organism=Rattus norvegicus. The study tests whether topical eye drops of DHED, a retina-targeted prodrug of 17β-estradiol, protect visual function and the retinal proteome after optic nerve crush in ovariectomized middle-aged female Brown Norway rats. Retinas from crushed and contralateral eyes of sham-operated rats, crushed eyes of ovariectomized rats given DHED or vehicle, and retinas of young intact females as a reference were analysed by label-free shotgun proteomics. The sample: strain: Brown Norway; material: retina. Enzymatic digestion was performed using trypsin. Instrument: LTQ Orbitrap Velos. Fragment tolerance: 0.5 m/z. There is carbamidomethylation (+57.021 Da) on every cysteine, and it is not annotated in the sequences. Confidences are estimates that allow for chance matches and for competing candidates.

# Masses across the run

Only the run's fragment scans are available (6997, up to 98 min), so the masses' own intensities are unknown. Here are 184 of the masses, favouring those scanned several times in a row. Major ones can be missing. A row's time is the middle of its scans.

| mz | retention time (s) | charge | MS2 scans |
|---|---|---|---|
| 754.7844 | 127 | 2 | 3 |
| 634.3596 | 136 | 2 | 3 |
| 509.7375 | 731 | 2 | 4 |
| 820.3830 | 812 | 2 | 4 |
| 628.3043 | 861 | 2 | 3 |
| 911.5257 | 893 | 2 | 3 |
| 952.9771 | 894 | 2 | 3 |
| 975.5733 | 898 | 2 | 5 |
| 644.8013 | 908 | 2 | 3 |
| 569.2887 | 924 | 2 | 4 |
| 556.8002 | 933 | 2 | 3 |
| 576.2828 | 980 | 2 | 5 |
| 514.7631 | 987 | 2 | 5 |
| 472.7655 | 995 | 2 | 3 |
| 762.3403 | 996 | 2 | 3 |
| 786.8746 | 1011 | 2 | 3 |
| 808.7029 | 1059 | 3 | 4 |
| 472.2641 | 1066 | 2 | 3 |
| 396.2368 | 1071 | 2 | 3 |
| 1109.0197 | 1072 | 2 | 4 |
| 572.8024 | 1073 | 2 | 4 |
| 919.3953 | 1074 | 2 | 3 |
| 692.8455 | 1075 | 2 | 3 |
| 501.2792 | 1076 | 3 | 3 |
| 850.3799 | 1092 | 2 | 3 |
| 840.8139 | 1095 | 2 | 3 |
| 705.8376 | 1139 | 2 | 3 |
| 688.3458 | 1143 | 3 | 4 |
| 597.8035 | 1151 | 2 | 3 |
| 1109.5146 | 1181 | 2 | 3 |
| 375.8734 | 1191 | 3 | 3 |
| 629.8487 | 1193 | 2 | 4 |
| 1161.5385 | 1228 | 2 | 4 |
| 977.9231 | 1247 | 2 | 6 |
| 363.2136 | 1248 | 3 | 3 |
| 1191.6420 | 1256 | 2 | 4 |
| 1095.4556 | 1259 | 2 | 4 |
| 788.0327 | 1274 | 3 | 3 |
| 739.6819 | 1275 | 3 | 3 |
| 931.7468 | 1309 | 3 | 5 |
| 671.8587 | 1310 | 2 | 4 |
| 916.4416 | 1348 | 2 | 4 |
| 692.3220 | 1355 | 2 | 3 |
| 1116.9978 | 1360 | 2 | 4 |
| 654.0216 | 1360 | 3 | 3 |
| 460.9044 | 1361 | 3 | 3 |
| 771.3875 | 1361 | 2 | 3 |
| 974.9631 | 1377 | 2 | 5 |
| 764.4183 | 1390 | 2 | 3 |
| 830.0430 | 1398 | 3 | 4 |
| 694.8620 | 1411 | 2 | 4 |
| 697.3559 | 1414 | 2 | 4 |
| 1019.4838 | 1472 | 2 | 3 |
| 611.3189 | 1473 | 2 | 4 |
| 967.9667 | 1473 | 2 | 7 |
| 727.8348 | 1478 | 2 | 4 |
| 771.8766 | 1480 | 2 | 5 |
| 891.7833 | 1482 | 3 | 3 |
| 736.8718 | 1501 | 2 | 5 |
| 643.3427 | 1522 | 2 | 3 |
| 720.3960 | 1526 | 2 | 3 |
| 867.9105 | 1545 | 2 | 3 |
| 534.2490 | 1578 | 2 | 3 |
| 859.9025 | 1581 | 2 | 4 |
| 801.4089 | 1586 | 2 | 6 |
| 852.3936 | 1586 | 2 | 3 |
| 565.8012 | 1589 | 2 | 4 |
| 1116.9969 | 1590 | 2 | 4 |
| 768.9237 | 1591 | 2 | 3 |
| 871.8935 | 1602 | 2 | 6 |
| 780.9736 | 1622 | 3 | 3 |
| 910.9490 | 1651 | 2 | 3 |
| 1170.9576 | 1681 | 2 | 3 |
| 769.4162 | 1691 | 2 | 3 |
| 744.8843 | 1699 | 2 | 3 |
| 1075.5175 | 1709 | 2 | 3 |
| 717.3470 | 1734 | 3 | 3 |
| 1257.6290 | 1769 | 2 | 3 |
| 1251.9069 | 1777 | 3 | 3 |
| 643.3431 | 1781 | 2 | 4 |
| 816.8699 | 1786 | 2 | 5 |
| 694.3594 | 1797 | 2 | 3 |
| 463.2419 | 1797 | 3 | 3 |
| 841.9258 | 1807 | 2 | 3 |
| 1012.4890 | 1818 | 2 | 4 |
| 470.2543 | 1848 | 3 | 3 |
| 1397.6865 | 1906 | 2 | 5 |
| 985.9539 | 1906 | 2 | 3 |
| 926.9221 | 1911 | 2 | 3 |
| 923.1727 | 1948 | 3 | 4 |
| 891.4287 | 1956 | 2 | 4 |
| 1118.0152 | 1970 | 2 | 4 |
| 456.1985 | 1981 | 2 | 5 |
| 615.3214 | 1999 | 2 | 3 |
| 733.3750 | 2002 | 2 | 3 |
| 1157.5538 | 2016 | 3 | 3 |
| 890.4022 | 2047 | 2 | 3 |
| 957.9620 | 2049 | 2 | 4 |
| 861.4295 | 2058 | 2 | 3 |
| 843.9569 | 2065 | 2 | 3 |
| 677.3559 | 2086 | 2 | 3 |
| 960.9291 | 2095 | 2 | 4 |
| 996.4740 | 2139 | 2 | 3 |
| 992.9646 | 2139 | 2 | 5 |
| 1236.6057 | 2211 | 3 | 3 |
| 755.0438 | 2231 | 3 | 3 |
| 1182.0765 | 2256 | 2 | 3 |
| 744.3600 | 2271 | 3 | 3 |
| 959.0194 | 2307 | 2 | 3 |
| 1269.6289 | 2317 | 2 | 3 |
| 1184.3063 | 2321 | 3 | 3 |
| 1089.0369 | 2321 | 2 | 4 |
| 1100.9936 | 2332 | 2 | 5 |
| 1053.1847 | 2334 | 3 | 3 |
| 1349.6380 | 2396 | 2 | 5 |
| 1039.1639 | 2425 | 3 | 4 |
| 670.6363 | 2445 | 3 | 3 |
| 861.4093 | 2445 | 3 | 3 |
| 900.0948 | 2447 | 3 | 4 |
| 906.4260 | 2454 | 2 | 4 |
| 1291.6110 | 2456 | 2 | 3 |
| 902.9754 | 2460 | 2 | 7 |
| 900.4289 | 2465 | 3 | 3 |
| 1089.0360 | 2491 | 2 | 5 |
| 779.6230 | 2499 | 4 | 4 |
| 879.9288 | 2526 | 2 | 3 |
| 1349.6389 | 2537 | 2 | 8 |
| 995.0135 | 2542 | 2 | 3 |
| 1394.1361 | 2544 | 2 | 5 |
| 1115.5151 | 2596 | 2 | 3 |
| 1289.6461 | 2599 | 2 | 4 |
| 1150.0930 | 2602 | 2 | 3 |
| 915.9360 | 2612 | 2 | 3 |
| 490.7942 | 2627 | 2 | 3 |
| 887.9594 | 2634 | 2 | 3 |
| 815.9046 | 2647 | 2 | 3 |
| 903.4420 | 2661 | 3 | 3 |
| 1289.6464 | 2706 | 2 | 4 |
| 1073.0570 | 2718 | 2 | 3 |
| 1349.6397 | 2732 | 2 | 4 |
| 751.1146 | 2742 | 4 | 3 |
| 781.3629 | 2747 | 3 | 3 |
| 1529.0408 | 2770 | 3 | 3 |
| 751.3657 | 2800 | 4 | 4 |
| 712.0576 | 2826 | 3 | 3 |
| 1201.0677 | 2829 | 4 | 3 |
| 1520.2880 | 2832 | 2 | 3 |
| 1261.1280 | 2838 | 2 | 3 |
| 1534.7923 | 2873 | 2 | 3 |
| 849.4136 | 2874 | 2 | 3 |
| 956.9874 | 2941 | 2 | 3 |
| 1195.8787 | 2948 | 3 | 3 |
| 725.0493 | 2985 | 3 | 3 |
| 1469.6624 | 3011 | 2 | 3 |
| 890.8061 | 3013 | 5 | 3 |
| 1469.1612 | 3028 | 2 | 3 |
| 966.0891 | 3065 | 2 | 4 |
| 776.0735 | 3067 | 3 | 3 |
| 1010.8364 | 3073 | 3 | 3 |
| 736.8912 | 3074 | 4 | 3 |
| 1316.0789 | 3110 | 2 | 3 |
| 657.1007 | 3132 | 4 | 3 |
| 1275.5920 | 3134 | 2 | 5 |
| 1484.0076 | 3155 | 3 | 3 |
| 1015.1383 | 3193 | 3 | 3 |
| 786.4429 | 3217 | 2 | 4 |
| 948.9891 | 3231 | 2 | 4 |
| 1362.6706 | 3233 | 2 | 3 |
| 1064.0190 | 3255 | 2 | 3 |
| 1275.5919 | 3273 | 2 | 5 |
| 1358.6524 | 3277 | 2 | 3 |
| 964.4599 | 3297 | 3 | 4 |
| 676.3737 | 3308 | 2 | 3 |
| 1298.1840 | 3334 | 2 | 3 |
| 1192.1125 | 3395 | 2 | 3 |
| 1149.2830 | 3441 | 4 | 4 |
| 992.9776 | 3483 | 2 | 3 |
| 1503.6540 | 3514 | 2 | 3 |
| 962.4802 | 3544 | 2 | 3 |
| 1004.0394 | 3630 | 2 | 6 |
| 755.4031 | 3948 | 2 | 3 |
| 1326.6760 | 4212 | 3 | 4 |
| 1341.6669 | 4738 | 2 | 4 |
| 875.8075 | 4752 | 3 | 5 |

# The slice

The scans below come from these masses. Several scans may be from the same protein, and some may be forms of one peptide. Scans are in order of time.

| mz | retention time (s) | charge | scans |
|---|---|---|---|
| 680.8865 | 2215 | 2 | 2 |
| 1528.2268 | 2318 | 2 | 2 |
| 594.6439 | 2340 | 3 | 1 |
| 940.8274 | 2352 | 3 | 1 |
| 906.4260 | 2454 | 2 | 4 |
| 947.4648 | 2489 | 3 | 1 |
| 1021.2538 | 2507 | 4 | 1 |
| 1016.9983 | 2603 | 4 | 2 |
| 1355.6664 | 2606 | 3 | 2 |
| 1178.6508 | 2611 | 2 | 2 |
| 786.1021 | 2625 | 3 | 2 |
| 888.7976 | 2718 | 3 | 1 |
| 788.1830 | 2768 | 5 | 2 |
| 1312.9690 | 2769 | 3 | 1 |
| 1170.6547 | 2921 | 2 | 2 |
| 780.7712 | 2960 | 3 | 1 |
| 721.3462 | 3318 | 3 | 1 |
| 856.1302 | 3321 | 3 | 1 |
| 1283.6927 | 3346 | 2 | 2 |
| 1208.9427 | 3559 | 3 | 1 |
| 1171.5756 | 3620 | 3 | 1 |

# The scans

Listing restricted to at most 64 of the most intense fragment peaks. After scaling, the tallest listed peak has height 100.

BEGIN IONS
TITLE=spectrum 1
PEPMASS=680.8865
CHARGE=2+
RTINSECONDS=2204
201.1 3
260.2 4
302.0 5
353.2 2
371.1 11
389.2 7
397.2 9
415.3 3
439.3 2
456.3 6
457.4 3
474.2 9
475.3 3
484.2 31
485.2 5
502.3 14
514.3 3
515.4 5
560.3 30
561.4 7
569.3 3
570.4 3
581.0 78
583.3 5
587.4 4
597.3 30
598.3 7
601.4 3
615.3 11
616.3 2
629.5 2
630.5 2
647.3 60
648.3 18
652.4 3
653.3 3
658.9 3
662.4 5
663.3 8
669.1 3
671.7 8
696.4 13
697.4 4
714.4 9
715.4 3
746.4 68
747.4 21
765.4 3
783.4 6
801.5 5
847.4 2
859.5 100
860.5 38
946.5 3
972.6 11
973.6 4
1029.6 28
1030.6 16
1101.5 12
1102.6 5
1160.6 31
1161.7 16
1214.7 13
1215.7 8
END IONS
Fragment assignments:
859.5: y7
581.0: y10^2
746.4: y6
647.3: y5
860.5: y7+i
484.2: b5-H2O
1160.6: y10
560.3: y4
597.3: b6-H2O
1029.6: y9
747.4: y6+i
648.3: y5+i
1161.7: y10+i
1030.6: y9+i
502.3: b5
1214.7: b11
696.4: b7-H2O
1101.5: b10
371.1: b4-H2O
615.3: b6
972.6: y8
474.2: a5
714.4: b7
397.2: y3
1215.7: b11+i
389.2: b4
561.4: y4+i
598.3: b6-H2O+i
783.4: b8-H2O
1102.6: b10+i
515.4: y9^2
801.5: b8
973.6: y8+i
587.4: a6
260.2: y2
697.4: b7-H2O+i
201.1: b2
946.5: b9-H2O
715.4: b7+i
616.3: b6+i
Interpretation: TVMGILVSYHIK, 0.99
From: S-arrestin (Sag, P15887)

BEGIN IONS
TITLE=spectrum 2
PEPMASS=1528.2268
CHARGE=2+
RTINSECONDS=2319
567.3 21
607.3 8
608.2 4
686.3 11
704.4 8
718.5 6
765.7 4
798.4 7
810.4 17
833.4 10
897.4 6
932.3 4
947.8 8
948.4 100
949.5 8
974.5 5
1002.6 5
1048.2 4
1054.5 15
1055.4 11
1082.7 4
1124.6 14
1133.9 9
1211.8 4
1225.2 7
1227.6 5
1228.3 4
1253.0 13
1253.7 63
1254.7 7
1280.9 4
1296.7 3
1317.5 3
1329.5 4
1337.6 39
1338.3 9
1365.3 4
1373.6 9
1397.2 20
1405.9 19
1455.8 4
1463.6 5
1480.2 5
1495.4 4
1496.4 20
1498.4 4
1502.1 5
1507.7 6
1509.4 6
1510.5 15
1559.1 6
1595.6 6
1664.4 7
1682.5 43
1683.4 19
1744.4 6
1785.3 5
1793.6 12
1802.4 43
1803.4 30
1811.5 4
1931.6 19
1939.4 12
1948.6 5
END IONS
Fragment assignments:
948.4: b8
1253.7: y10
1682.5: y14
1337.6: y23^2
1496.4: y12
1405.9: b24^2 or y24^2
1931.6: b17
1683.4: y14+i
1054.5: y18^2
1124.6: y9
1793.6: y15-H2O
686.3: b6-H2O
833.4: b7
1373.6: b12
704.4: b6
949.5: b8+i
607.3: b5
798.4: y6
1225.2: y21^2
1254.7: y10+i
897.4: y7
1595.6: y13
1227.6: b11-NH3
608.2: b5+i
Interpretation: LMHPQPEDPAKESVQDENLVFEEFAR, 0.99
From: S-arrestin (Sag, P15887)

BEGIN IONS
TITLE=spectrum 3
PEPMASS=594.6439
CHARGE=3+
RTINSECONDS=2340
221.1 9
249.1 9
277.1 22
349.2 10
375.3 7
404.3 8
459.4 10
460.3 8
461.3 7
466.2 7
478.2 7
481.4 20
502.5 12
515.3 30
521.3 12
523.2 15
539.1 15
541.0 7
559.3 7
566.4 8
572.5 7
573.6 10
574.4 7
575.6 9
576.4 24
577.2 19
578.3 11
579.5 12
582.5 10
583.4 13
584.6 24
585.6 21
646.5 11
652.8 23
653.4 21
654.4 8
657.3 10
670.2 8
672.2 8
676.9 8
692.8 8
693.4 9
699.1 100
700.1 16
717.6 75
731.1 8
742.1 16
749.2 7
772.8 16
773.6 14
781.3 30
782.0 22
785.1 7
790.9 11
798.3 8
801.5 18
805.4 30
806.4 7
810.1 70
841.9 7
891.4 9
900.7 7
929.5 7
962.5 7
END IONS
Fragment assignments:
717.6: y12^2
810.1: y14^2
781.3: y13^2
652.8: b12^2 or y11^2
481.4: y8^2
539.1: y9^2
579.5: y4
349.2: b3
221.1: b2
375.3: y6^2
Interpretation: YGQEDIDVIGLTFRR, 0.99
From: S-arrestin (Sag, P15887)

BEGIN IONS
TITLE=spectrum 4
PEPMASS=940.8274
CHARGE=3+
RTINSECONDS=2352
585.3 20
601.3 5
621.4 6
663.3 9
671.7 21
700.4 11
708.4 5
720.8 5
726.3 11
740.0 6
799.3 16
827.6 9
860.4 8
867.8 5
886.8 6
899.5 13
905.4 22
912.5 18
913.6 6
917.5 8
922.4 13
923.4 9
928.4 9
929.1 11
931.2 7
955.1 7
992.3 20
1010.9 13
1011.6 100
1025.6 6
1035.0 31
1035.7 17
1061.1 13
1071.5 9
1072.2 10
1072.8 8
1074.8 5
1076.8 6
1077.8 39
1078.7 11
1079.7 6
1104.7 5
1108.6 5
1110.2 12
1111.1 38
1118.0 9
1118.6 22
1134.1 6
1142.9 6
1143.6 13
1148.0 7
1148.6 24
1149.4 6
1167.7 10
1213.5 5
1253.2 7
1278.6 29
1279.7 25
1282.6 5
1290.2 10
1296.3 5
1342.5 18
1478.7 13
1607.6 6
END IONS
Fragment assignments:
1011.6: y9 or b18^2
1111.1: y10
905.4: b16^2
1118.6: b20^2
671.7: b11^2
585.3: y5
1342.5: b11
912.5: y8
799.3: y7
899.5: b7
1061.1: b19^2
1478.7: y14
1010.9: y19^2
700.4: y6
1167.7: y11
663.3: b5
827.6: b14^2
955.1: b17^2
913.6: y8+i
740.0: y14^2
1282.6: y12
1213.5: b10
Interpretation: RDYIDHVSQVEPVDGVVLVDPELVK, 0.99
From: S-arrestin (Sag, P15887)

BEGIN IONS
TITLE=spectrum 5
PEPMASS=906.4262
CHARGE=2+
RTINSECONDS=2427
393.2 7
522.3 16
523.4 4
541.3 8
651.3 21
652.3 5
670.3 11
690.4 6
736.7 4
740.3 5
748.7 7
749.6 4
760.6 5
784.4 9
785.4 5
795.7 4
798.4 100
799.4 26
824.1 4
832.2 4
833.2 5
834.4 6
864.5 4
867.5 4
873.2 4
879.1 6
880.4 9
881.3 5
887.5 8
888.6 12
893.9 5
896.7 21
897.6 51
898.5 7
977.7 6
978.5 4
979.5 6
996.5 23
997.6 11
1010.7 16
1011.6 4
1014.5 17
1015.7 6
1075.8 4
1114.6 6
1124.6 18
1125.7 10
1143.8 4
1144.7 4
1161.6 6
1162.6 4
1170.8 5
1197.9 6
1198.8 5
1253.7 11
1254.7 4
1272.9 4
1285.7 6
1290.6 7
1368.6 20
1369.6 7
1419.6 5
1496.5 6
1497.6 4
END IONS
Against scan 2, this peptide measures about 1243.60 Da lighter. The peaks in common include scan 2's y6, y9 and y10.
Fragment assignments:
798.4: y6
799.4: y6+i
996.5: b9-H2O
651.3: y5
1368.6: y11
1124.6: y9
1014.5: b9
1010.7: y8
522.3: y4
997.6: b9-H2O+i
1253.7: y10
670.3: b6-H2O
1125.7: y9+i
880.4: y7-NH3
784.4: b7-H2O
541.3: b5-H2O
1369.6: y11+i
1290.6: b11
393.2: y3
1161.6: b10
1015.7: b9+i
1419.6: b12
881.3: y7-NH3+i
652.3: y5+i
1162.6: b10+i
523.4: y4+i
1011.6: y8+i
1254.7: y10+i
Interpretation: ESVQDENLVFEEFAR, 0.99
From: S-arrestin (Sag, P15887)

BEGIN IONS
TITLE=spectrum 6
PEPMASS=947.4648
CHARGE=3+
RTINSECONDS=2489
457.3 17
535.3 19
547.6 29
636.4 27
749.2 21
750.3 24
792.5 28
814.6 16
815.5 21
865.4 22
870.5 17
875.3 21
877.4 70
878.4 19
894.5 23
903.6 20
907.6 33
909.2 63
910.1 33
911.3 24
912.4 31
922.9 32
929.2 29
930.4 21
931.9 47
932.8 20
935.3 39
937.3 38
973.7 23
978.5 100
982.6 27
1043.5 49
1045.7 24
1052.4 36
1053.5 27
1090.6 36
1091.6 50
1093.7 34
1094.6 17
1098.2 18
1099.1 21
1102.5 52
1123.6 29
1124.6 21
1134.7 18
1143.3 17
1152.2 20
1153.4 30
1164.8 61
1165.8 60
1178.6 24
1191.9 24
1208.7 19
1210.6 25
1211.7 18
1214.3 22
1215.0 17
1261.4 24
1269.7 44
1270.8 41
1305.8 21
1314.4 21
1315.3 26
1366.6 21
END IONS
Fragment assignments:
1043.5: b22^2
935.3: b10
1090.6: y21^2
750.3: b16^2
457.3: b5-H2O
Interpretation: KSSDGGQSTSGLPAEPESVSSPPILHM[+15.9949]K at M+1, 0.45
From: MAX gene-associated protein (Mga, A0A8I6AGZ4), if the peptide is right

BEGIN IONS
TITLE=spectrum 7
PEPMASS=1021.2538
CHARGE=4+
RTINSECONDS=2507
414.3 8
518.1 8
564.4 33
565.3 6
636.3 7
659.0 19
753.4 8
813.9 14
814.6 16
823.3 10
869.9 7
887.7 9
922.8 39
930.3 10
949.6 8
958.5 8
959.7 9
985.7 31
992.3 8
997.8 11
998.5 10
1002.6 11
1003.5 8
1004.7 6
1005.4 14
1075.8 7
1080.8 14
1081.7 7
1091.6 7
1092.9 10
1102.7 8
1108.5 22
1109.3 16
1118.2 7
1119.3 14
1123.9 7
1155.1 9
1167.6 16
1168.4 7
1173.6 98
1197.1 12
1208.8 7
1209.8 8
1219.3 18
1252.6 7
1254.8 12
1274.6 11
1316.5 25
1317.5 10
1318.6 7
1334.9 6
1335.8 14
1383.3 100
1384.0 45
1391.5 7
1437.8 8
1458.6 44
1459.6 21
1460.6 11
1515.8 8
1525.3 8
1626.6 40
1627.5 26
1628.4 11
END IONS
Fragment assignments:
1383.3: y24^2
1173.6: y31^3
922.8: y24^3 or b17^2
564.4: b5
1316.5: b12
659.0: b12^2
1219.3: y21^2
1080.8: y10
1119.3: y19^2
1197.1: b21^2 or y32^3
1254.8: y22^2
997.8: y26^3
1317.5: b12+i
823.3: b15^2
887.7: b16^2 or b8
518.1: b9^2
1075.8: y18^2
1081.7: y10+i
1091.6: b10
1208.8: y11
1123.9: b20^2
1334.9: y23^2
565.3: b5+i
Interpretation: KVQHAPPEM[+15.9949]GPQPCAEASWQFFMSDKPLHLSVSLSK at M+1, 0.90
From: S-arrestin (Sag, P15887)

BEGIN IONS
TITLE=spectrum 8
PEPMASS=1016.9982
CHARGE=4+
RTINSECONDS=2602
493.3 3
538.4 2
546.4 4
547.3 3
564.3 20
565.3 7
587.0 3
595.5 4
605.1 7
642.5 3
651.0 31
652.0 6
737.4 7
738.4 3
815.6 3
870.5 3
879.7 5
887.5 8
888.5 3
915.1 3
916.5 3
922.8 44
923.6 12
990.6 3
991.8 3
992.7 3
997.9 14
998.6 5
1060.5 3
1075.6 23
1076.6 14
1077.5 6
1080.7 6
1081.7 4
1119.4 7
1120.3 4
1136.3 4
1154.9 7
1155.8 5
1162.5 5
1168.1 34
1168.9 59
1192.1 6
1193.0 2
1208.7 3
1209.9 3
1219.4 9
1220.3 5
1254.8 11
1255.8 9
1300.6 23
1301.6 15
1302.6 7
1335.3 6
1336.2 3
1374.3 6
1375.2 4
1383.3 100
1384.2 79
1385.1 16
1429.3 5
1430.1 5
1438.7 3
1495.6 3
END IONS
Fragment assignments:
1383.3: y24^2
922.8: y24^3
1168.1: y31^3
651.0: b12^2
1300.6: b12
1075.6: b10 or y18^2
564.3: b5
1301.6: b12+i
997.9: y26^3
1254.8: y22^2
1219.4: y21^2
887.5: b8
1119.4: y19^2
565.3: b5+i
1080.7: y10
1429.3: b25^2
1081.7: y10+i
546.4: b5-H2O
888.5: b8+i
1208.7: y11
493.3: b4
Interpretation: KVQHAPPEMGPQPCAEASWQFFMSDKPLHLSVSLSK, 0.90
From: S-arrestin (Sag, P15887)

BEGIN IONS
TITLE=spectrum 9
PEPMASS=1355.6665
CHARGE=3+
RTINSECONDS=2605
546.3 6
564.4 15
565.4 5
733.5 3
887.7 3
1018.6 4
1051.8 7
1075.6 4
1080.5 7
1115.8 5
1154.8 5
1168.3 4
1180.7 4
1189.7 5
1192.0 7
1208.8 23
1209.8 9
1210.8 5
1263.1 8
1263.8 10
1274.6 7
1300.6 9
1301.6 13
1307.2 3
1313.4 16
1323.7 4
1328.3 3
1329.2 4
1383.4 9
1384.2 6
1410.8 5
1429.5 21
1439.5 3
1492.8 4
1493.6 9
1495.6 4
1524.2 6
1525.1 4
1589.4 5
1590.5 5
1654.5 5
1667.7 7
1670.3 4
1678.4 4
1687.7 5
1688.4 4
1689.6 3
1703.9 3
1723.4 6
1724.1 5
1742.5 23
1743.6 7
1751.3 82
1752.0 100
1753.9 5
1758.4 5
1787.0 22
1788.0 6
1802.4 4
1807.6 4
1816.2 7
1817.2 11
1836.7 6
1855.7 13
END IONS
The same neutral mass as scan 8, at another charge and at about the same time. The peaks in common include scan 8's b5, b12, b25^2, y10, y11 and y24^2.
Fragment assignments:
1751.3: y31^2
1742.5: y31-H2O^2
1208.8: y11
1787.0: y32^2
1429.5: b25^2
1313.4: y35^3
564.4: b5
1855.7: y33^2
1383.4: y24^2
1209.8: y11+i
1300.6: b12
1493.6: b26^2
1080.5: y10
1524.2: y27^2
1723.4: b30^2
546.3: b5-H2O
1654.5: y29^2
1410.8: y13
565.4: b5+i
1323.7: y12
1018.6: b9
1495.6: y26^2
1328.3: b23^2
733.5: y7
Interpretation: KVQHAPPEMGPQPCAEASWQFFMSDKPLHLSVSLSK, 0.99
From: S-arrestin (Sag, P15887)

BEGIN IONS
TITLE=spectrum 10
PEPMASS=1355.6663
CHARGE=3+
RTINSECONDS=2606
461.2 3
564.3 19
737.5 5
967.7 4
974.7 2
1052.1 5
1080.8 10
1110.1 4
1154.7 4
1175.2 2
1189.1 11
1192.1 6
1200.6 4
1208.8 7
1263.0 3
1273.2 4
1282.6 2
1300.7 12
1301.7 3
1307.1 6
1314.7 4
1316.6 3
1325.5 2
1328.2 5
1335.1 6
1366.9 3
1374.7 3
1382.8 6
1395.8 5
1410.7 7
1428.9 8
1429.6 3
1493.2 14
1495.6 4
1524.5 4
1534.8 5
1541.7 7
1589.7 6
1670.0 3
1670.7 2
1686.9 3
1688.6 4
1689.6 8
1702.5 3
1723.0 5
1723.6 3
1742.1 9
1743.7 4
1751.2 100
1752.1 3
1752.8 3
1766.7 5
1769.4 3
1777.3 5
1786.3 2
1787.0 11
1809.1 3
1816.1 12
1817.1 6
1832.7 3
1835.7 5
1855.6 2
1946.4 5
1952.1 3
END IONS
The same precursor as scan 9 and at about the same time. Recurring here: scan 9's b23^2, b26^2, y10, y11, y13, y31^2, y32^2 and y33^2.
Fragment assignments:
1751.2: y31^2
564.3: b5
1493.2: b26^2
1300.7: b12
1816.1: b32^2
1787.0: y32^2
1189.1: b21^2
1080.8: y10
1742.1: y31-H2O^2
1410.7: y13
1208.8: y11
1328.2: b23^2
1766.7: b31^2
1301.7: b12+i
1855.6: y33^2
1282.6: b12-H2O
Interpretation: KVQHAPPEMGPQPCAEASWQFFMSDKPLHLSVSLSK, 0.99
From: S-arrestin (Sag, P15887)

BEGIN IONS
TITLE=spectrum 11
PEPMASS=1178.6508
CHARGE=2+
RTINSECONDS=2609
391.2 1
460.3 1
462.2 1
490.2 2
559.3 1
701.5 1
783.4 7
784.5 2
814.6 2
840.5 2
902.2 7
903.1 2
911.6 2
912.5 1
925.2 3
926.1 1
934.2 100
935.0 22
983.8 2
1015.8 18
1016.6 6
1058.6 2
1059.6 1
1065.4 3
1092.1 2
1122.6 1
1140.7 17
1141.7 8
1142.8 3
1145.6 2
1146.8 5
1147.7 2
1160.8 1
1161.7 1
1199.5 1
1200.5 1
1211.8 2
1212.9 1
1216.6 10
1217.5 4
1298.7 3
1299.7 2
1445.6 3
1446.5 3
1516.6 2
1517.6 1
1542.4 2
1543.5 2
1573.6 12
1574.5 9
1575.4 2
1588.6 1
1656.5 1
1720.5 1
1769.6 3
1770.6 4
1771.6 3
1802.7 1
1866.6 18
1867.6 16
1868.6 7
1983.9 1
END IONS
Fragment assignments:
934.2: y18^2
1015.8: y19^2
1866.6: y18
1140.7: y10
1867.6: y18+i
1573.6: y15
1216.6: b12
1574.5: y15+i
1141.7: y10+i
783.4: b7
1217.5: b12+i
1298.7: y12
1446.5: y13+i
1445.6: y13
1065.4: y20^2
490.2: b4
1058.6: b10
1516.6: y14
784.5: b7+i
1299.7: y12+i
1517.6: y14+i
1059.6: b10+i
1983.9: b19
Interpretation: VQVYPPVGAM[+15.9949]SAPTQLQLSLLK, 0.99
From: S-arrestin (Sag, P15887)

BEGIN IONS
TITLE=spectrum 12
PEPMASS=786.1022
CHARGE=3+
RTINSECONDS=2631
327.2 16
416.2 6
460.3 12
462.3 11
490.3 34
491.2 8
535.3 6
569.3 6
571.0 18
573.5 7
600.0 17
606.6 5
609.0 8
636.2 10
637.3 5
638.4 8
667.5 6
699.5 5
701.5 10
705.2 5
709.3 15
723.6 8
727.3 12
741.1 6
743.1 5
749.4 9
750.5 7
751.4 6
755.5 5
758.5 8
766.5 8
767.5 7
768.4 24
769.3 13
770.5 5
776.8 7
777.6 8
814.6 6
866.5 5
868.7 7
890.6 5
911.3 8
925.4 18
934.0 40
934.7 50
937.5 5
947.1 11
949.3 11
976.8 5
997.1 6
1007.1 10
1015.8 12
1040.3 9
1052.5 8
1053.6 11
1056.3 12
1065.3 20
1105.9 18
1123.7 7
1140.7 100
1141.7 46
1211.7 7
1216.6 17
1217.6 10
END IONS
Same neutral mass as scan 11, in a different charge state and at about the same time. Shared peaks include that scan's b4, b12, y10, y18^2, y19^2 and y20^2.
Fragment assignments:
1140.7: y10
1141.7: y10+i
934.0: y18^2
490.3: b4
1065.3: y20^2
571.0: y10^2
1105.9: b21^2
1216.6: b12
600.0: b12-H2O^2
327.2: b3
1015.8: y19^2
1056.3: y20-H2O^2
460.3: y4
949.3: b18^2
462.3: a4
1217.6: b12+i
701.5: y6
491.2: b4+i
723.6: y13^2
609.0: b12^2
766.5: b7-NH3
1123.7: y10-NH3
1211.7: y11
814.6: y7
569.3: b5-H2O
606.6: y11^2
755.5: a7
Interpretation: VQVYPPVGAM[+15.9949]SAPTQLQLSLLK, 0.99
From: S-arrestin (Sag, P15887)

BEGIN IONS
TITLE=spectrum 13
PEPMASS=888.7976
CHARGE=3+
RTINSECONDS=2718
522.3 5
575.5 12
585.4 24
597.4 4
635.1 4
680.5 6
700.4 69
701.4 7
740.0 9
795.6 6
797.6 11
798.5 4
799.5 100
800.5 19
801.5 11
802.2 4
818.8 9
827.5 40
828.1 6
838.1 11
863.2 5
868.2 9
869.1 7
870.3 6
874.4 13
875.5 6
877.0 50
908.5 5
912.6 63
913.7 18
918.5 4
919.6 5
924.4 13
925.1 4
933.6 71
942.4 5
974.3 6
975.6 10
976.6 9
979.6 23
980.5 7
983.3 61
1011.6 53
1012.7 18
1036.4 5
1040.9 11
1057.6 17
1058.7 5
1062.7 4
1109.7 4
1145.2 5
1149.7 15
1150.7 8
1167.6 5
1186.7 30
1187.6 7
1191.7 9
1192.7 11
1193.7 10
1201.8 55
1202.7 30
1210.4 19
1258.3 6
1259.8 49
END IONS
Relative to scan 4, the neutral mass is about 156.09 Da lighter. The peaks in common include scan 4's y5, y6, y7, y8, y11 and y14^2. Moved by the same mass, divided by the ion's charge: scan 4's b10 to 1057.6 (b9 here), b11 to 1186.7 (b10 here), b16^2 to 827.5 (b15^2 here), b17^2 to 877.0 (b16^2 here), b19^2 to 983.3 (b18^2 here).
Fragment assignments:
799.5: y7
933.6: b17^2
700.4: y6
912.6: y8
983.3: b18^2
1011.6: y9
877.0: b16^2
1259.8: b23^2
827.5: b15^2
1186.7: b10
585.4: y5
800.5: y7+i
1210.4: b22^2
913.7: y8+i
1012.7: y9+i
1057.6: b9
1149.7: y11-H2O
924.4: b17-H2O^2
1040.9: b19^2
868.2: b16-H2O^2
740.0: y14^2
818.8: b15-H2O^2 or b15-NH3^2
701.4: y6+i
1187.6: b10+i
1058.7: b9+i
1167.6: y11
Interpretation: DYIDHVSQVEPVDGVVLVDPELVK, 0.90
From: S-arrestin (Sag, P15887)

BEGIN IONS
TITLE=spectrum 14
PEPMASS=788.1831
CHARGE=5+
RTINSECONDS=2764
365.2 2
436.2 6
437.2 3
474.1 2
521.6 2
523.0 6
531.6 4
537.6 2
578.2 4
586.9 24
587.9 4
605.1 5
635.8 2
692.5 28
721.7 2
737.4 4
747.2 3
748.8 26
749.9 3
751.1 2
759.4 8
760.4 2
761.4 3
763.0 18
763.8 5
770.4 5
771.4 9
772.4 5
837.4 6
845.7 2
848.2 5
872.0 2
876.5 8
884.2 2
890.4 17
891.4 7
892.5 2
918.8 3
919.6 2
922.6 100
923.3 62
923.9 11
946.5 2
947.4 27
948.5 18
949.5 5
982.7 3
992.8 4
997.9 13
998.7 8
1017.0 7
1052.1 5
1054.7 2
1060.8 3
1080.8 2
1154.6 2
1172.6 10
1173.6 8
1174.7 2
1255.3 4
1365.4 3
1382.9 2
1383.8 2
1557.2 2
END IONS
Relative to scan 8, this peptide measures about 128.08 Da lighter. Recurring here: that scan's y24^3 and y26^3. Shifted by that mass, divided by the ion's charge: scan 8's b4 to 365.2 (b3 here), b5 to 436.2 (b4 here), b8 to 759.4 (b7 here), b12 to 1172.6 (b11 here), b12^2 to 586.9 (b11^2 here).
Fragment assignments:
922.6: y24^3
947.4: b9
586.9: b11^2
948.5: b9+i
890.4: b8
997.9: y26^3
1172.6: b11
771.4: y14^2
1173.6: b11+i
759.4: b7
891.4: b8+i
436.2: b4
982.7: y17^2
365.2: b3
760.4: b7+i
Interpretation: VQHAPPEMGPQPCAEASWQFFMSDKPLHLSVSLSK, 0.90
From: S-arrestin (Sag, P15887)

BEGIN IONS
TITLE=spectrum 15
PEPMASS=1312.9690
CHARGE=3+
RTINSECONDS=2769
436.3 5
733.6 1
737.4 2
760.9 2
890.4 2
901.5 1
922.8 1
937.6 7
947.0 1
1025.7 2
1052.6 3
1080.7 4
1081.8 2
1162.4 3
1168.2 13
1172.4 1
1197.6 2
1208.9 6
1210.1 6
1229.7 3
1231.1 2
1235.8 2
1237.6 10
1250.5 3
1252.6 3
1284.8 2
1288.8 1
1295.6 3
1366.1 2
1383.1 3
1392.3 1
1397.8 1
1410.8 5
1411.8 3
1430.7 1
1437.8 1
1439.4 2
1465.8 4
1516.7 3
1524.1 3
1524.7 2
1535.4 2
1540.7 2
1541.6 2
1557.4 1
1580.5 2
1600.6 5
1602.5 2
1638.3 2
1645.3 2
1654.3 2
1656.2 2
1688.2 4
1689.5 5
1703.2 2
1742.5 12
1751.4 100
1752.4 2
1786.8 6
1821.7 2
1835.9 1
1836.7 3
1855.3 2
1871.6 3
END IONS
Compared with scan 8, the neutral mass is about 128.08 Da lighter. Recurring here: scan 8's y10, y11, y24^2 and y31^3. Moved by the same mass: that scan's b5 to 436.3 (b4 here).
Fragment assignments:
1751.4: y31^2
1168.2: y31^3
1742.5: y31-H2O^2
1237.6: y33^3
1208.9: y11
436.3: b4
1410.8: y13
1080.7: y10
1411.8: y13+i
1252.6: b12-NH3
1383.1: y24^2
1081.8: y10+i
1645.3: y29-H2O^2
Interpretation: VQHAPPEMGPQPCAEASWQFFMSDKPLHLSVSLSK, 0.90
From: S-arrestin (Sag, P15887)

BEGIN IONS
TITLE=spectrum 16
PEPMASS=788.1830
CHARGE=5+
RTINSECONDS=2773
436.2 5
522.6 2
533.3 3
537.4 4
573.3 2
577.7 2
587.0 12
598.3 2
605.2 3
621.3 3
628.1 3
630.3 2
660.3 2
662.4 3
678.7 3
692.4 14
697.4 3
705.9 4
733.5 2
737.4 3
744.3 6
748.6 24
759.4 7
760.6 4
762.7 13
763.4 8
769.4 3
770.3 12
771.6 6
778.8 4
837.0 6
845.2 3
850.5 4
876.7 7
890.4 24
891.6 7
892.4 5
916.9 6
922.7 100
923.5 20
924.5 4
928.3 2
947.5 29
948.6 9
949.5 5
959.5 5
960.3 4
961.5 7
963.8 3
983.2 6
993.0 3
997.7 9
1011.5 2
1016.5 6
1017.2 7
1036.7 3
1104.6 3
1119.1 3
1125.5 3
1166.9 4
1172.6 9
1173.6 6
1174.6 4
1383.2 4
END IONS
Same precursor as scan 14 and at about the same time. The peaks in common include that scan's b4, b7, b8, b9, b11, b11^2, y24^3 and y26^3.
Fragment assignments:
922.7: y24^3
947.5: b9
890.4: b8
770.3: y20^3
587.0: b11^2
1172.6: b11
997.7: y26^3
948.6: b9+i
759.4: b7
891.6: b8+i
1173.6: b11+i
436.2: b4
1383.2: y24^2
1119.1: y19^2
733.5: y7
630.3: b6
Interpretation: VQHAPPEMGPQPCAEASWQFFMSDKPLHLSVSLSK, 0.99
From: S-arrestin (Sag, P15887)

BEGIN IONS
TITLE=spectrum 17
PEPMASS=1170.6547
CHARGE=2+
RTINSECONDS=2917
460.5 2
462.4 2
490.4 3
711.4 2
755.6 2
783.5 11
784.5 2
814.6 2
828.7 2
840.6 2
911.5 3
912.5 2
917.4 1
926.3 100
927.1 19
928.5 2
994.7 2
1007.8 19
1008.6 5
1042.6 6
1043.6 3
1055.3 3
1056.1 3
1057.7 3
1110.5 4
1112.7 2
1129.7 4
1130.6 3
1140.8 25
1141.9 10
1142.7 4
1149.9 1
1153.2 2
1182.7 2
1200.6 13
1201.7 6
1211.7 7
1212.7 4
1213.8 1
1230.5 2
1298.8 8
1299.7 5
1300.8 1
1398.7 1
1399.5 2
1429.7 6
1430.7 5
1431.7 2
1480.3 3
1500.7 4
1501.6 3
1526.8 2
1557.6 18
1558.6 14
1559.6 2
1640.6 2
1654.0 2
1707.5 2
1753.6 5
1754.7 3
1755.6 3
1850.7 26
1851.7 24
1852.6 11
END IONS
Against scan 12, this peptide measures about 15.99 Da lighter. Recurring here: that scan's b4, y7, y10 and y11. Moved by the same mass, divided by the ion's charge: scan 12's b12 to 1200.6, y18^2 to 926.3, y19^2 to 1007.8.
Fragment assignments:
926.3: y18^2
1140.8: y10
1007.8: y19^2
1557.6: y15
1558.6: y15+i
1200.6: b12
783.5: b7
1141.9: y10+i
1298.8: y12
1211.7: y11
1201.7: b12+i
1429.7: y13
1042.6: b10
1430.7: y13+i
1299.7: y12+i
1129.7: b11
1212.7: y11+i
1500.7: y14
911.5: b9
490.4: b4
1501.6: y14+i
1130.6: b11+i
912.5: b9+i
784.5: b7+i
814.6: y7
1526.8: b15
1398.7: b14
Interpretation: VQVYPPVGAMSAPTQLQLSLLK, 0.99
From: S-arrestin (Sag, P15887)

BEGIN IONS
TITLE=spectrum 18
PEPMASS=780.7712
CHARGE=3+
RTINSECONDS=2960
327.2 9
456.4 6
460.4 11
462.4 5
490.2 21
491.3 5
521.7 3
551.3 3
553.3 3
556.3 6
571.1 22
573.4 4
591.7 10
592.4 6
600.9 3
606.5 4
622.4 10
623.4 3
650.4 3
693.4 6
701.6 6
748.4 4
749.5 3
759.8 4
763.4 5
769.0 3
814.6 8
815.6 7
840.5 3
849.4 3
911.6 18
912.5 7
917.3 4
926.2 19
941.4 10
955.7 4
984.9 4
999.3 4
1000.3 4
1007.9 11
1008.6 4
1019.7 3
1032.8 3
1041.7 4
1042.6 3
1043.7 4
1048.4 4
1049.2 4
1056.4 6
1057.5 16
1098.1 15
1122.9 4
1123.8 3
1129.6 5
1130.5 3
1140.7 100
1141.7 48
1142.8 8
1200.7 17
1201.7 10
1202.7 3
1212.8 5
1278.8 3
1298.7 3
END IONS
The same neutral mass as scan 17, at another charge. Shared peaks include scan 17's b9, b11, b12, y7, y10, y12, y18^2 and y19^2.
Fragment assignments:
1140.7: y10
1141.7: y10+i
571.1: y10^2
490.2: b4
926.2: y18^2
911.6: b9
1200.7: b12
1057.5: y20^2
460.4: y4
1007.9: y19^2
941.4: b18^2
1201.7: b12+i
591.7: b12-H2O^2
327.2: b3
814.6: y7
912.5: b9+i
701.6: y6
491.3: b4+i
1129.6: b11
573.4: y5
1043.7: y9
606.5: y11^2
1298.7: y12
840.5: b8
600.9: b12^2
1130.5: b11+i
Interpretation: VQVYPPVGAMSAPTQLQLSLLK, 0.99
From: S-arrestin (Sag, P15887)

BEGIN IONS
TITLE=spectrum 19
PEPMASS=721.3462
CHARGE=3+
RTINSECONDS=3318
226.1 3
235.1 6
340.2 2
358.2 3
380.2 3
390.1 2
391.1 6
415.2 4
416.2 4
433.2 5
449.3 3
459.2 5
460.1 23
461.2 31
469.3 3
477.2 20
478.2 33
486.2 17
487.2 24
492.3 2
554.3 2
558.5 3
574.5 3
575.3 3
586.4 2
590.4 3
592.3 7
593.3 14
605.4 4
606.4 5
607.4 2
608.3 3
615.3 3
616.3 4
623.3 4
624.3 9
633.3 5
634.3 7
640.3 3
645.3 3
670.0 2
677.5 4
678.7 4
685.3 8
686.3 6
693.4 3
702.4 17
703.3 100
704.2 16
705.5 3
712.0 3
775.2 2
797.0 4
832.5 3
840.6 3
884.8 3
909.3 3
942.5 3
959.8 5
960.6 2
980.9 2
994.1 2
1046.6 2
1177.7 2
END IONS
Fragment assignments: none made
Interpretation: no reliable match

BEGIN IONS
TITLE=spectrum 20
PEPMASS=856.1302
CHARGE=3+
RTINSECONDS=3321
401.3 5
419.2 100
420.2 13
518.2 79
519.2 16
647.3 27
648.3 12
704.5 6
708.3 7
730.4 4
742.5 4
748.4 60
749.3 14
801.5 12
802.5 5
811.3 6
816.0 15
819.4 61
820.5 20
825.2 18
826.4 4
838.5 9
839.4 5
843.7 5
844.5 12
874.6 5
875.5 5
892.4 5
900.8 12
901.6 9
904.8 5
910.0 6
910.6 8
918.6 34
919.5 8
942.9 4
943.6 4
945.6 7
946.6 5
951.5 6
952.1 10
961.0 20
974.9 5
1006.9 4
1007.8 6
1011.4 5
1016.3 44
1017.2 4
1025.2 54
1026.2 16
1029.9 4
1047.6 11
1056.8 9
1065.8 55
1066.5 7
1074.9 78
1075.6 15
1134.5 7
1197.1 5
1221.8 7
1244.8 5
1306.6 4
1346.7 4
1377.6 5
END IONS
Fragment assignments:
419.2: y3
518.2: y4
1074.9: b21^2
819.4: y7
748.4: y6
1065.8: b21-H2O^2
1025.2: b20^2
1016.3: b20-H2O^2
918.6: y8
647.3: y5
820.5: y7+i
825.2: b16^2
519.2: y4+i
816.0: b16-H2O^2
749.3: y6+i
420.2: y3+i
648.3: y5+i
1047.6: y9
919.5: y8+i
1134.5: y10
945.6: b9
910.0: b18^2
951.5: b19-H2O^2
1244.8: b12
946.6: b9+i
874.6: b17^2
730.4: y6-H2O
Interpretation: VKLTVSGFLGELTSSEVATEVPFR, 0.99
From: S-arrestin (Sag, P15887)

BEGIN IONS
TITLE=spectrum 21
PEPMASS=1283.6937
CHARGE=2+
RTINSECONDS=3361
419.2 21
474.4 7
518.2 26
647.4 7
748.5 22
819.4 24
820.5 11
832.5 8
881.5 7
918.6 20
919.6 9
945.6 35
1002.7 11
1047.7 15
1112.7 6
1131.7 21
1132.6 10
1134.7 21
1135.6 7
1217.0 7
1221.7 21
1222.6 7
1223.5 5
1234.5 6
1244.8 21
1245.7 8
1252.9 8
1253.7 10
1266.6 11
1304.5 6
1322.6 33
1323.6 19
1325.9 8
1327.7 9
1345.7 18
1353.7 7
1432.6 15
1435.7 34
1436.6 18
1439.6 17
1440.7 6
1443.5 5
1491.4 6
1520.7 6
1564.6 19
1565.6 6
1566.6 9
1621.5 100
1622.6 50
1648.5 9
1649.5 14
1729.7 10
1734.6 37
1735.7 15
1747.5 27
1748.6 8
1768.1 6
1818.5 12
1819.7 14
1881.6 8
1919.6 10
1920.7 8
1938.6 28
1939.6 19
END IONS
Same neutral mass as scan 20, in a different charge state. Shared peaks include that scan's y3, y4, y5, y6, y7, y8, y9 and y10.
Fragment assignments:
1621.5: y15
1622.6: y15+i
1734.6: y16
945.6: b9
1435.7: y13
1322.6: y12
518.2: y4
819.4: y7
748.5: y6
419.2: y3
1134.7: y10
1131.7: b11
1221.7: y11
1244.8: b12
918.6: y8
1323.6: y12+i
1564.6: y14
1436.6: y13+i
1345.7: b13
1432.6: b14
1047.7: y9
1735.7: y16+i
1002.7: b10
820.5: y7+i
1132.6: b11+i
1327.7: b13-H2O
919.6: y8+i
1245.7: b12+i
832.5: b8
1222.6: y11+i
1135.6: y10+i
647.4: y5
1234.5: y23^2
1304.5: y12-H2O
1565.6: y14+i
Interpretation: VKLTVSGFLGELTSSEVATEVPFR, 0.99
From: S-arrestin (Sag, P15887)

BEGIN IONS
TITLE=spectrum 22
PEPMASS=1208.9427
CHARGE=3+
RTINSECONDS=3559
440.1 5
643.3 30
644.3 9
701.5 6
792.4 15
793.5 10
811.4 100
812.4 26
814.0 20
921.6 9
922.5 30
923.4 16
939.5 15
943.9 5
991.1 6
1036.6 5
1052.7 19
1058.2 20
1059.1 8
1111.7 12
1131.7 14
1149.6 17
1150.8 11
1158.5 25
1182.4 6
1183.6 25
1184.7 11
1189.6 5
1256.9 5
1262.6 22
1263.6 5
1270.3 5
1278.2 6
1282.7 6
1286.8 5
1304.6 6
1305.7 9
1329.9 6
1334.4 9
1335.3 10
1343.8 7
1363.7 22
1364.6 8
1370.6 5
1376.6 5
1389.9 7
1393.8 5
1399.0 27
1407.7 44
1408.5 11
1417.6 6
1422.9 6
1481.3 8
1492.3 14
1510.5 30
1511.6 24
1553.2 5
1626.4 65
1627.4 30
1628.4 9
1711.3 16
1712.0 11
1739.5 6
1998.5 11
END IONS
Fragment assignments:
811.4: y8
1407.7: b24^2
922.5: y9-NH3
643.3: y6
812.4: y8+i
1183.6: y11
1363.7: b12
1262.6: b11
1058.2: y19^2
814.0: y15^2
1052.7: y10
1149.6: b10
923.4: y9-NH3+i
1711.3: b30^2
792.4: b7
939.5: y9
1131.7: y20^2
1184.7: y11+i
793.5: b7+i
644.3: y6+i
1364.6: b12+i
1343.8: b23^2
1417.6: y25^2
991.1: b17-H2O^2
1278.2: b22-H2O^2
1282.7: y12
1263.6: b11+i
1036.6: b9
Interpretation: KLGDNTYPFLLTFPDYLPCSVMLQPAPQDVGK, 0.90
From: S-arrestin (Sag, P15887)

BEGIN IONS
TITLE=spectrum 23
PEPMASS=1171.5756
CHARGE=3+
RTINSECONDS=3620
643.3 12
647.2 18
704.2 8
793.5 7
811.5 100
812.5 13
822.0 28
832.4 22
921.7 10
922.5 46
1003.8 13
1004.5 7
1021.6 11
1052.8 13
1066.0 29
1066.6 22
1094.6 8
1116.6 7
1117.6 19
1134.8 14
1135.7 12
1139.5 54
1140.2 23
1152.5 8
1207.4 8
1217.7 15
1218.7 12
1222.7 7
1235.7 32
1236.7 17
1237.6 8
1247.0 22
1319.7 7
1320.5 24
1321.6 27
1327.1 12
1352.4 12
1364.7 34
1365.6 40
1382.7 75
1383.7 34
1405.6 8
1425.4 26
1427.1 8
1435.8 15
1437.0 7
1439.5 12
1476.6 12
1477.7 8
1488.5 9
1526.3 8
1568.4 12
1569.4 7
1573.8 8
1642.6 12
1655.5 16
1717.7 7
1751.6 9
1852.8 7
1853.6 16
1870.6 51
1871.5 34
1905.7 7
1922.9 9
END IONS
Against scan 22, the neutral mass is about 112.10 Da lighter. The peaks in common include that scan's y6, y8 and y10. Shifted by that mass, divided by the ion's charge: that scan's b30^2 to 1655.5 (b29^2 here).
Fragment assignments:
811.5: y8
1382.7: b12
1139.5: y20^2
922.5: y9-NH3
1365.6: b12-NH3
1383.7: b12+i
1364.7: b12-H2O
1235.7: b11
1066.0: y19^2
822.0: y15^2
1425.4: y25^2
1247.0: y22^2
1117.6: b10-NH3
647.2: b6-NH3
1236.7: b11+i
1655.5: b29^2
1217.7: b11-H2O
1435.8: b25^2
1134.8: b10
812.5: y8+i
1052.8: y10
643.3: y6
1218.7: b11-H2O+i
1135.7: b10+i
1021.6: b9
1004.5: b9-NH3
1116.6: b10-H2O
793.5: y8-H2O
Interpretation: LGDNTYPFLLTFPDYLPCSVM[+15.9949]LQPAPQDVGK, 0.90
From: S-arrestin (Sag, P15887)

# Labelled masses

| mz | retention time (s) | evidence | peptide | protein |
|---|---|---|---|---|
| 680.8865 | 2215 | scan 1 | TVMGILVSYHIK | Sag |
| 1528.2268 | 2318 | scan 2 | LMHPQPEDPAKESVQDENLVFEEFAR | Sag |
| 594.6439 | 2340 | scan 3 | YGQEDIDVIGLTFRR | Sag |
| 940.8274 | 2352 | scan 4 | RDYIDHVSQVEPVDGVVLVDPELVK | Sag |
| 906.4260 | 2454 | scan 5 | ESVQDENLVFEEFAR | Sag |
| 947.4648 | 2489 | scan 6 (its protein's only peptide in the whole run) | KSSDGGQSTSGLPAEPESVSSPPILHM[+15.9949]K at M+1 (only a guess) | Mga, if the peptide is right (rests on one peptide) |
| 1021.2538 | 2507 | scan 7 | KVQHAPPEM[+15.9949]GPQPCAEASWQFFMSDKPLHLSVSLSK at M+1 | Sag |
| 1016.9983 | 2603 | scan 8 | KVQHAPPEMGPQPCAEASWQFFMSDKPLHLSVSLSK | Sag |
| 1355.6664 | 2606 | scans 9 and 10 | KVQHAPPEMGPQPCAEASWQFFMSDKPLHLSVSLSK | Sag |
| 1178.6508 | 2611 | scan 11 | VQVYPPVGAM[+15.9949]SAPTQLQLSLLK | Sag |
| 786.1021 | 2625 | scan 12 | VQVYPPVGAM[+15.9949]SAPTQLQLSLLK | Sag |
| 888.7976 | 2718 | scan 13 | DYIDHVSQVEPVDGVVLVDPELVK | Sag |
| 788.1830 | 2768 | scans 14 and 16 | VQHAPPEMGPQPCAEASWQFFMSDKPLHLSVSLSK | Sag |
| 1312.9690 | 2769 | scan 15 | VQHAPPEMGPQPCAEASWQFFMSDKPLHLSVSLSK | Sag |
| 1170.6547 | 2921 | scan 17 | VQVYPPVGAMSAPTQLQLSLLK | Sag |
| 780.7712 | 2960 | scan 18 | VQVYPPVGAMSAPTQLQLSLLK | Sag |
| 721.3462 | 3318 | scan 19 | unknown | - |
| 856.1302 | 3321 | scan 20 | VKLTVSGFLGELTSSEVATEVPFR | Sag |
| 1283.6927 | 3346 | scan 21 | VKLTVSGFLGELTSSEVATEVPFR | Sag |
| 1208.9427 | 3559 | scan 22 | KLGDNTYPFLLTFPDYLPCSVMLQPAPQDVGK | Sag |
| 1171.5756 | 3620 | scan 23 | LGDNTYPFLLTFPDYLPCSVM[+15.9949]LQPAPQDVGK | Sag |

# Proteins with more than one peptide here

- Scans 1, 2, 3, 4, 5, 7, 8, 9, 10, 11, 12, 13, 14, 15, 16, 17, 18, 20, 21, 22 and 23: 12 peptides of S-arrestin (Sag, P15887). These scans cover residues 30-54, 68-82, 89-142, 177-212 and 320-381 of its 403 residues.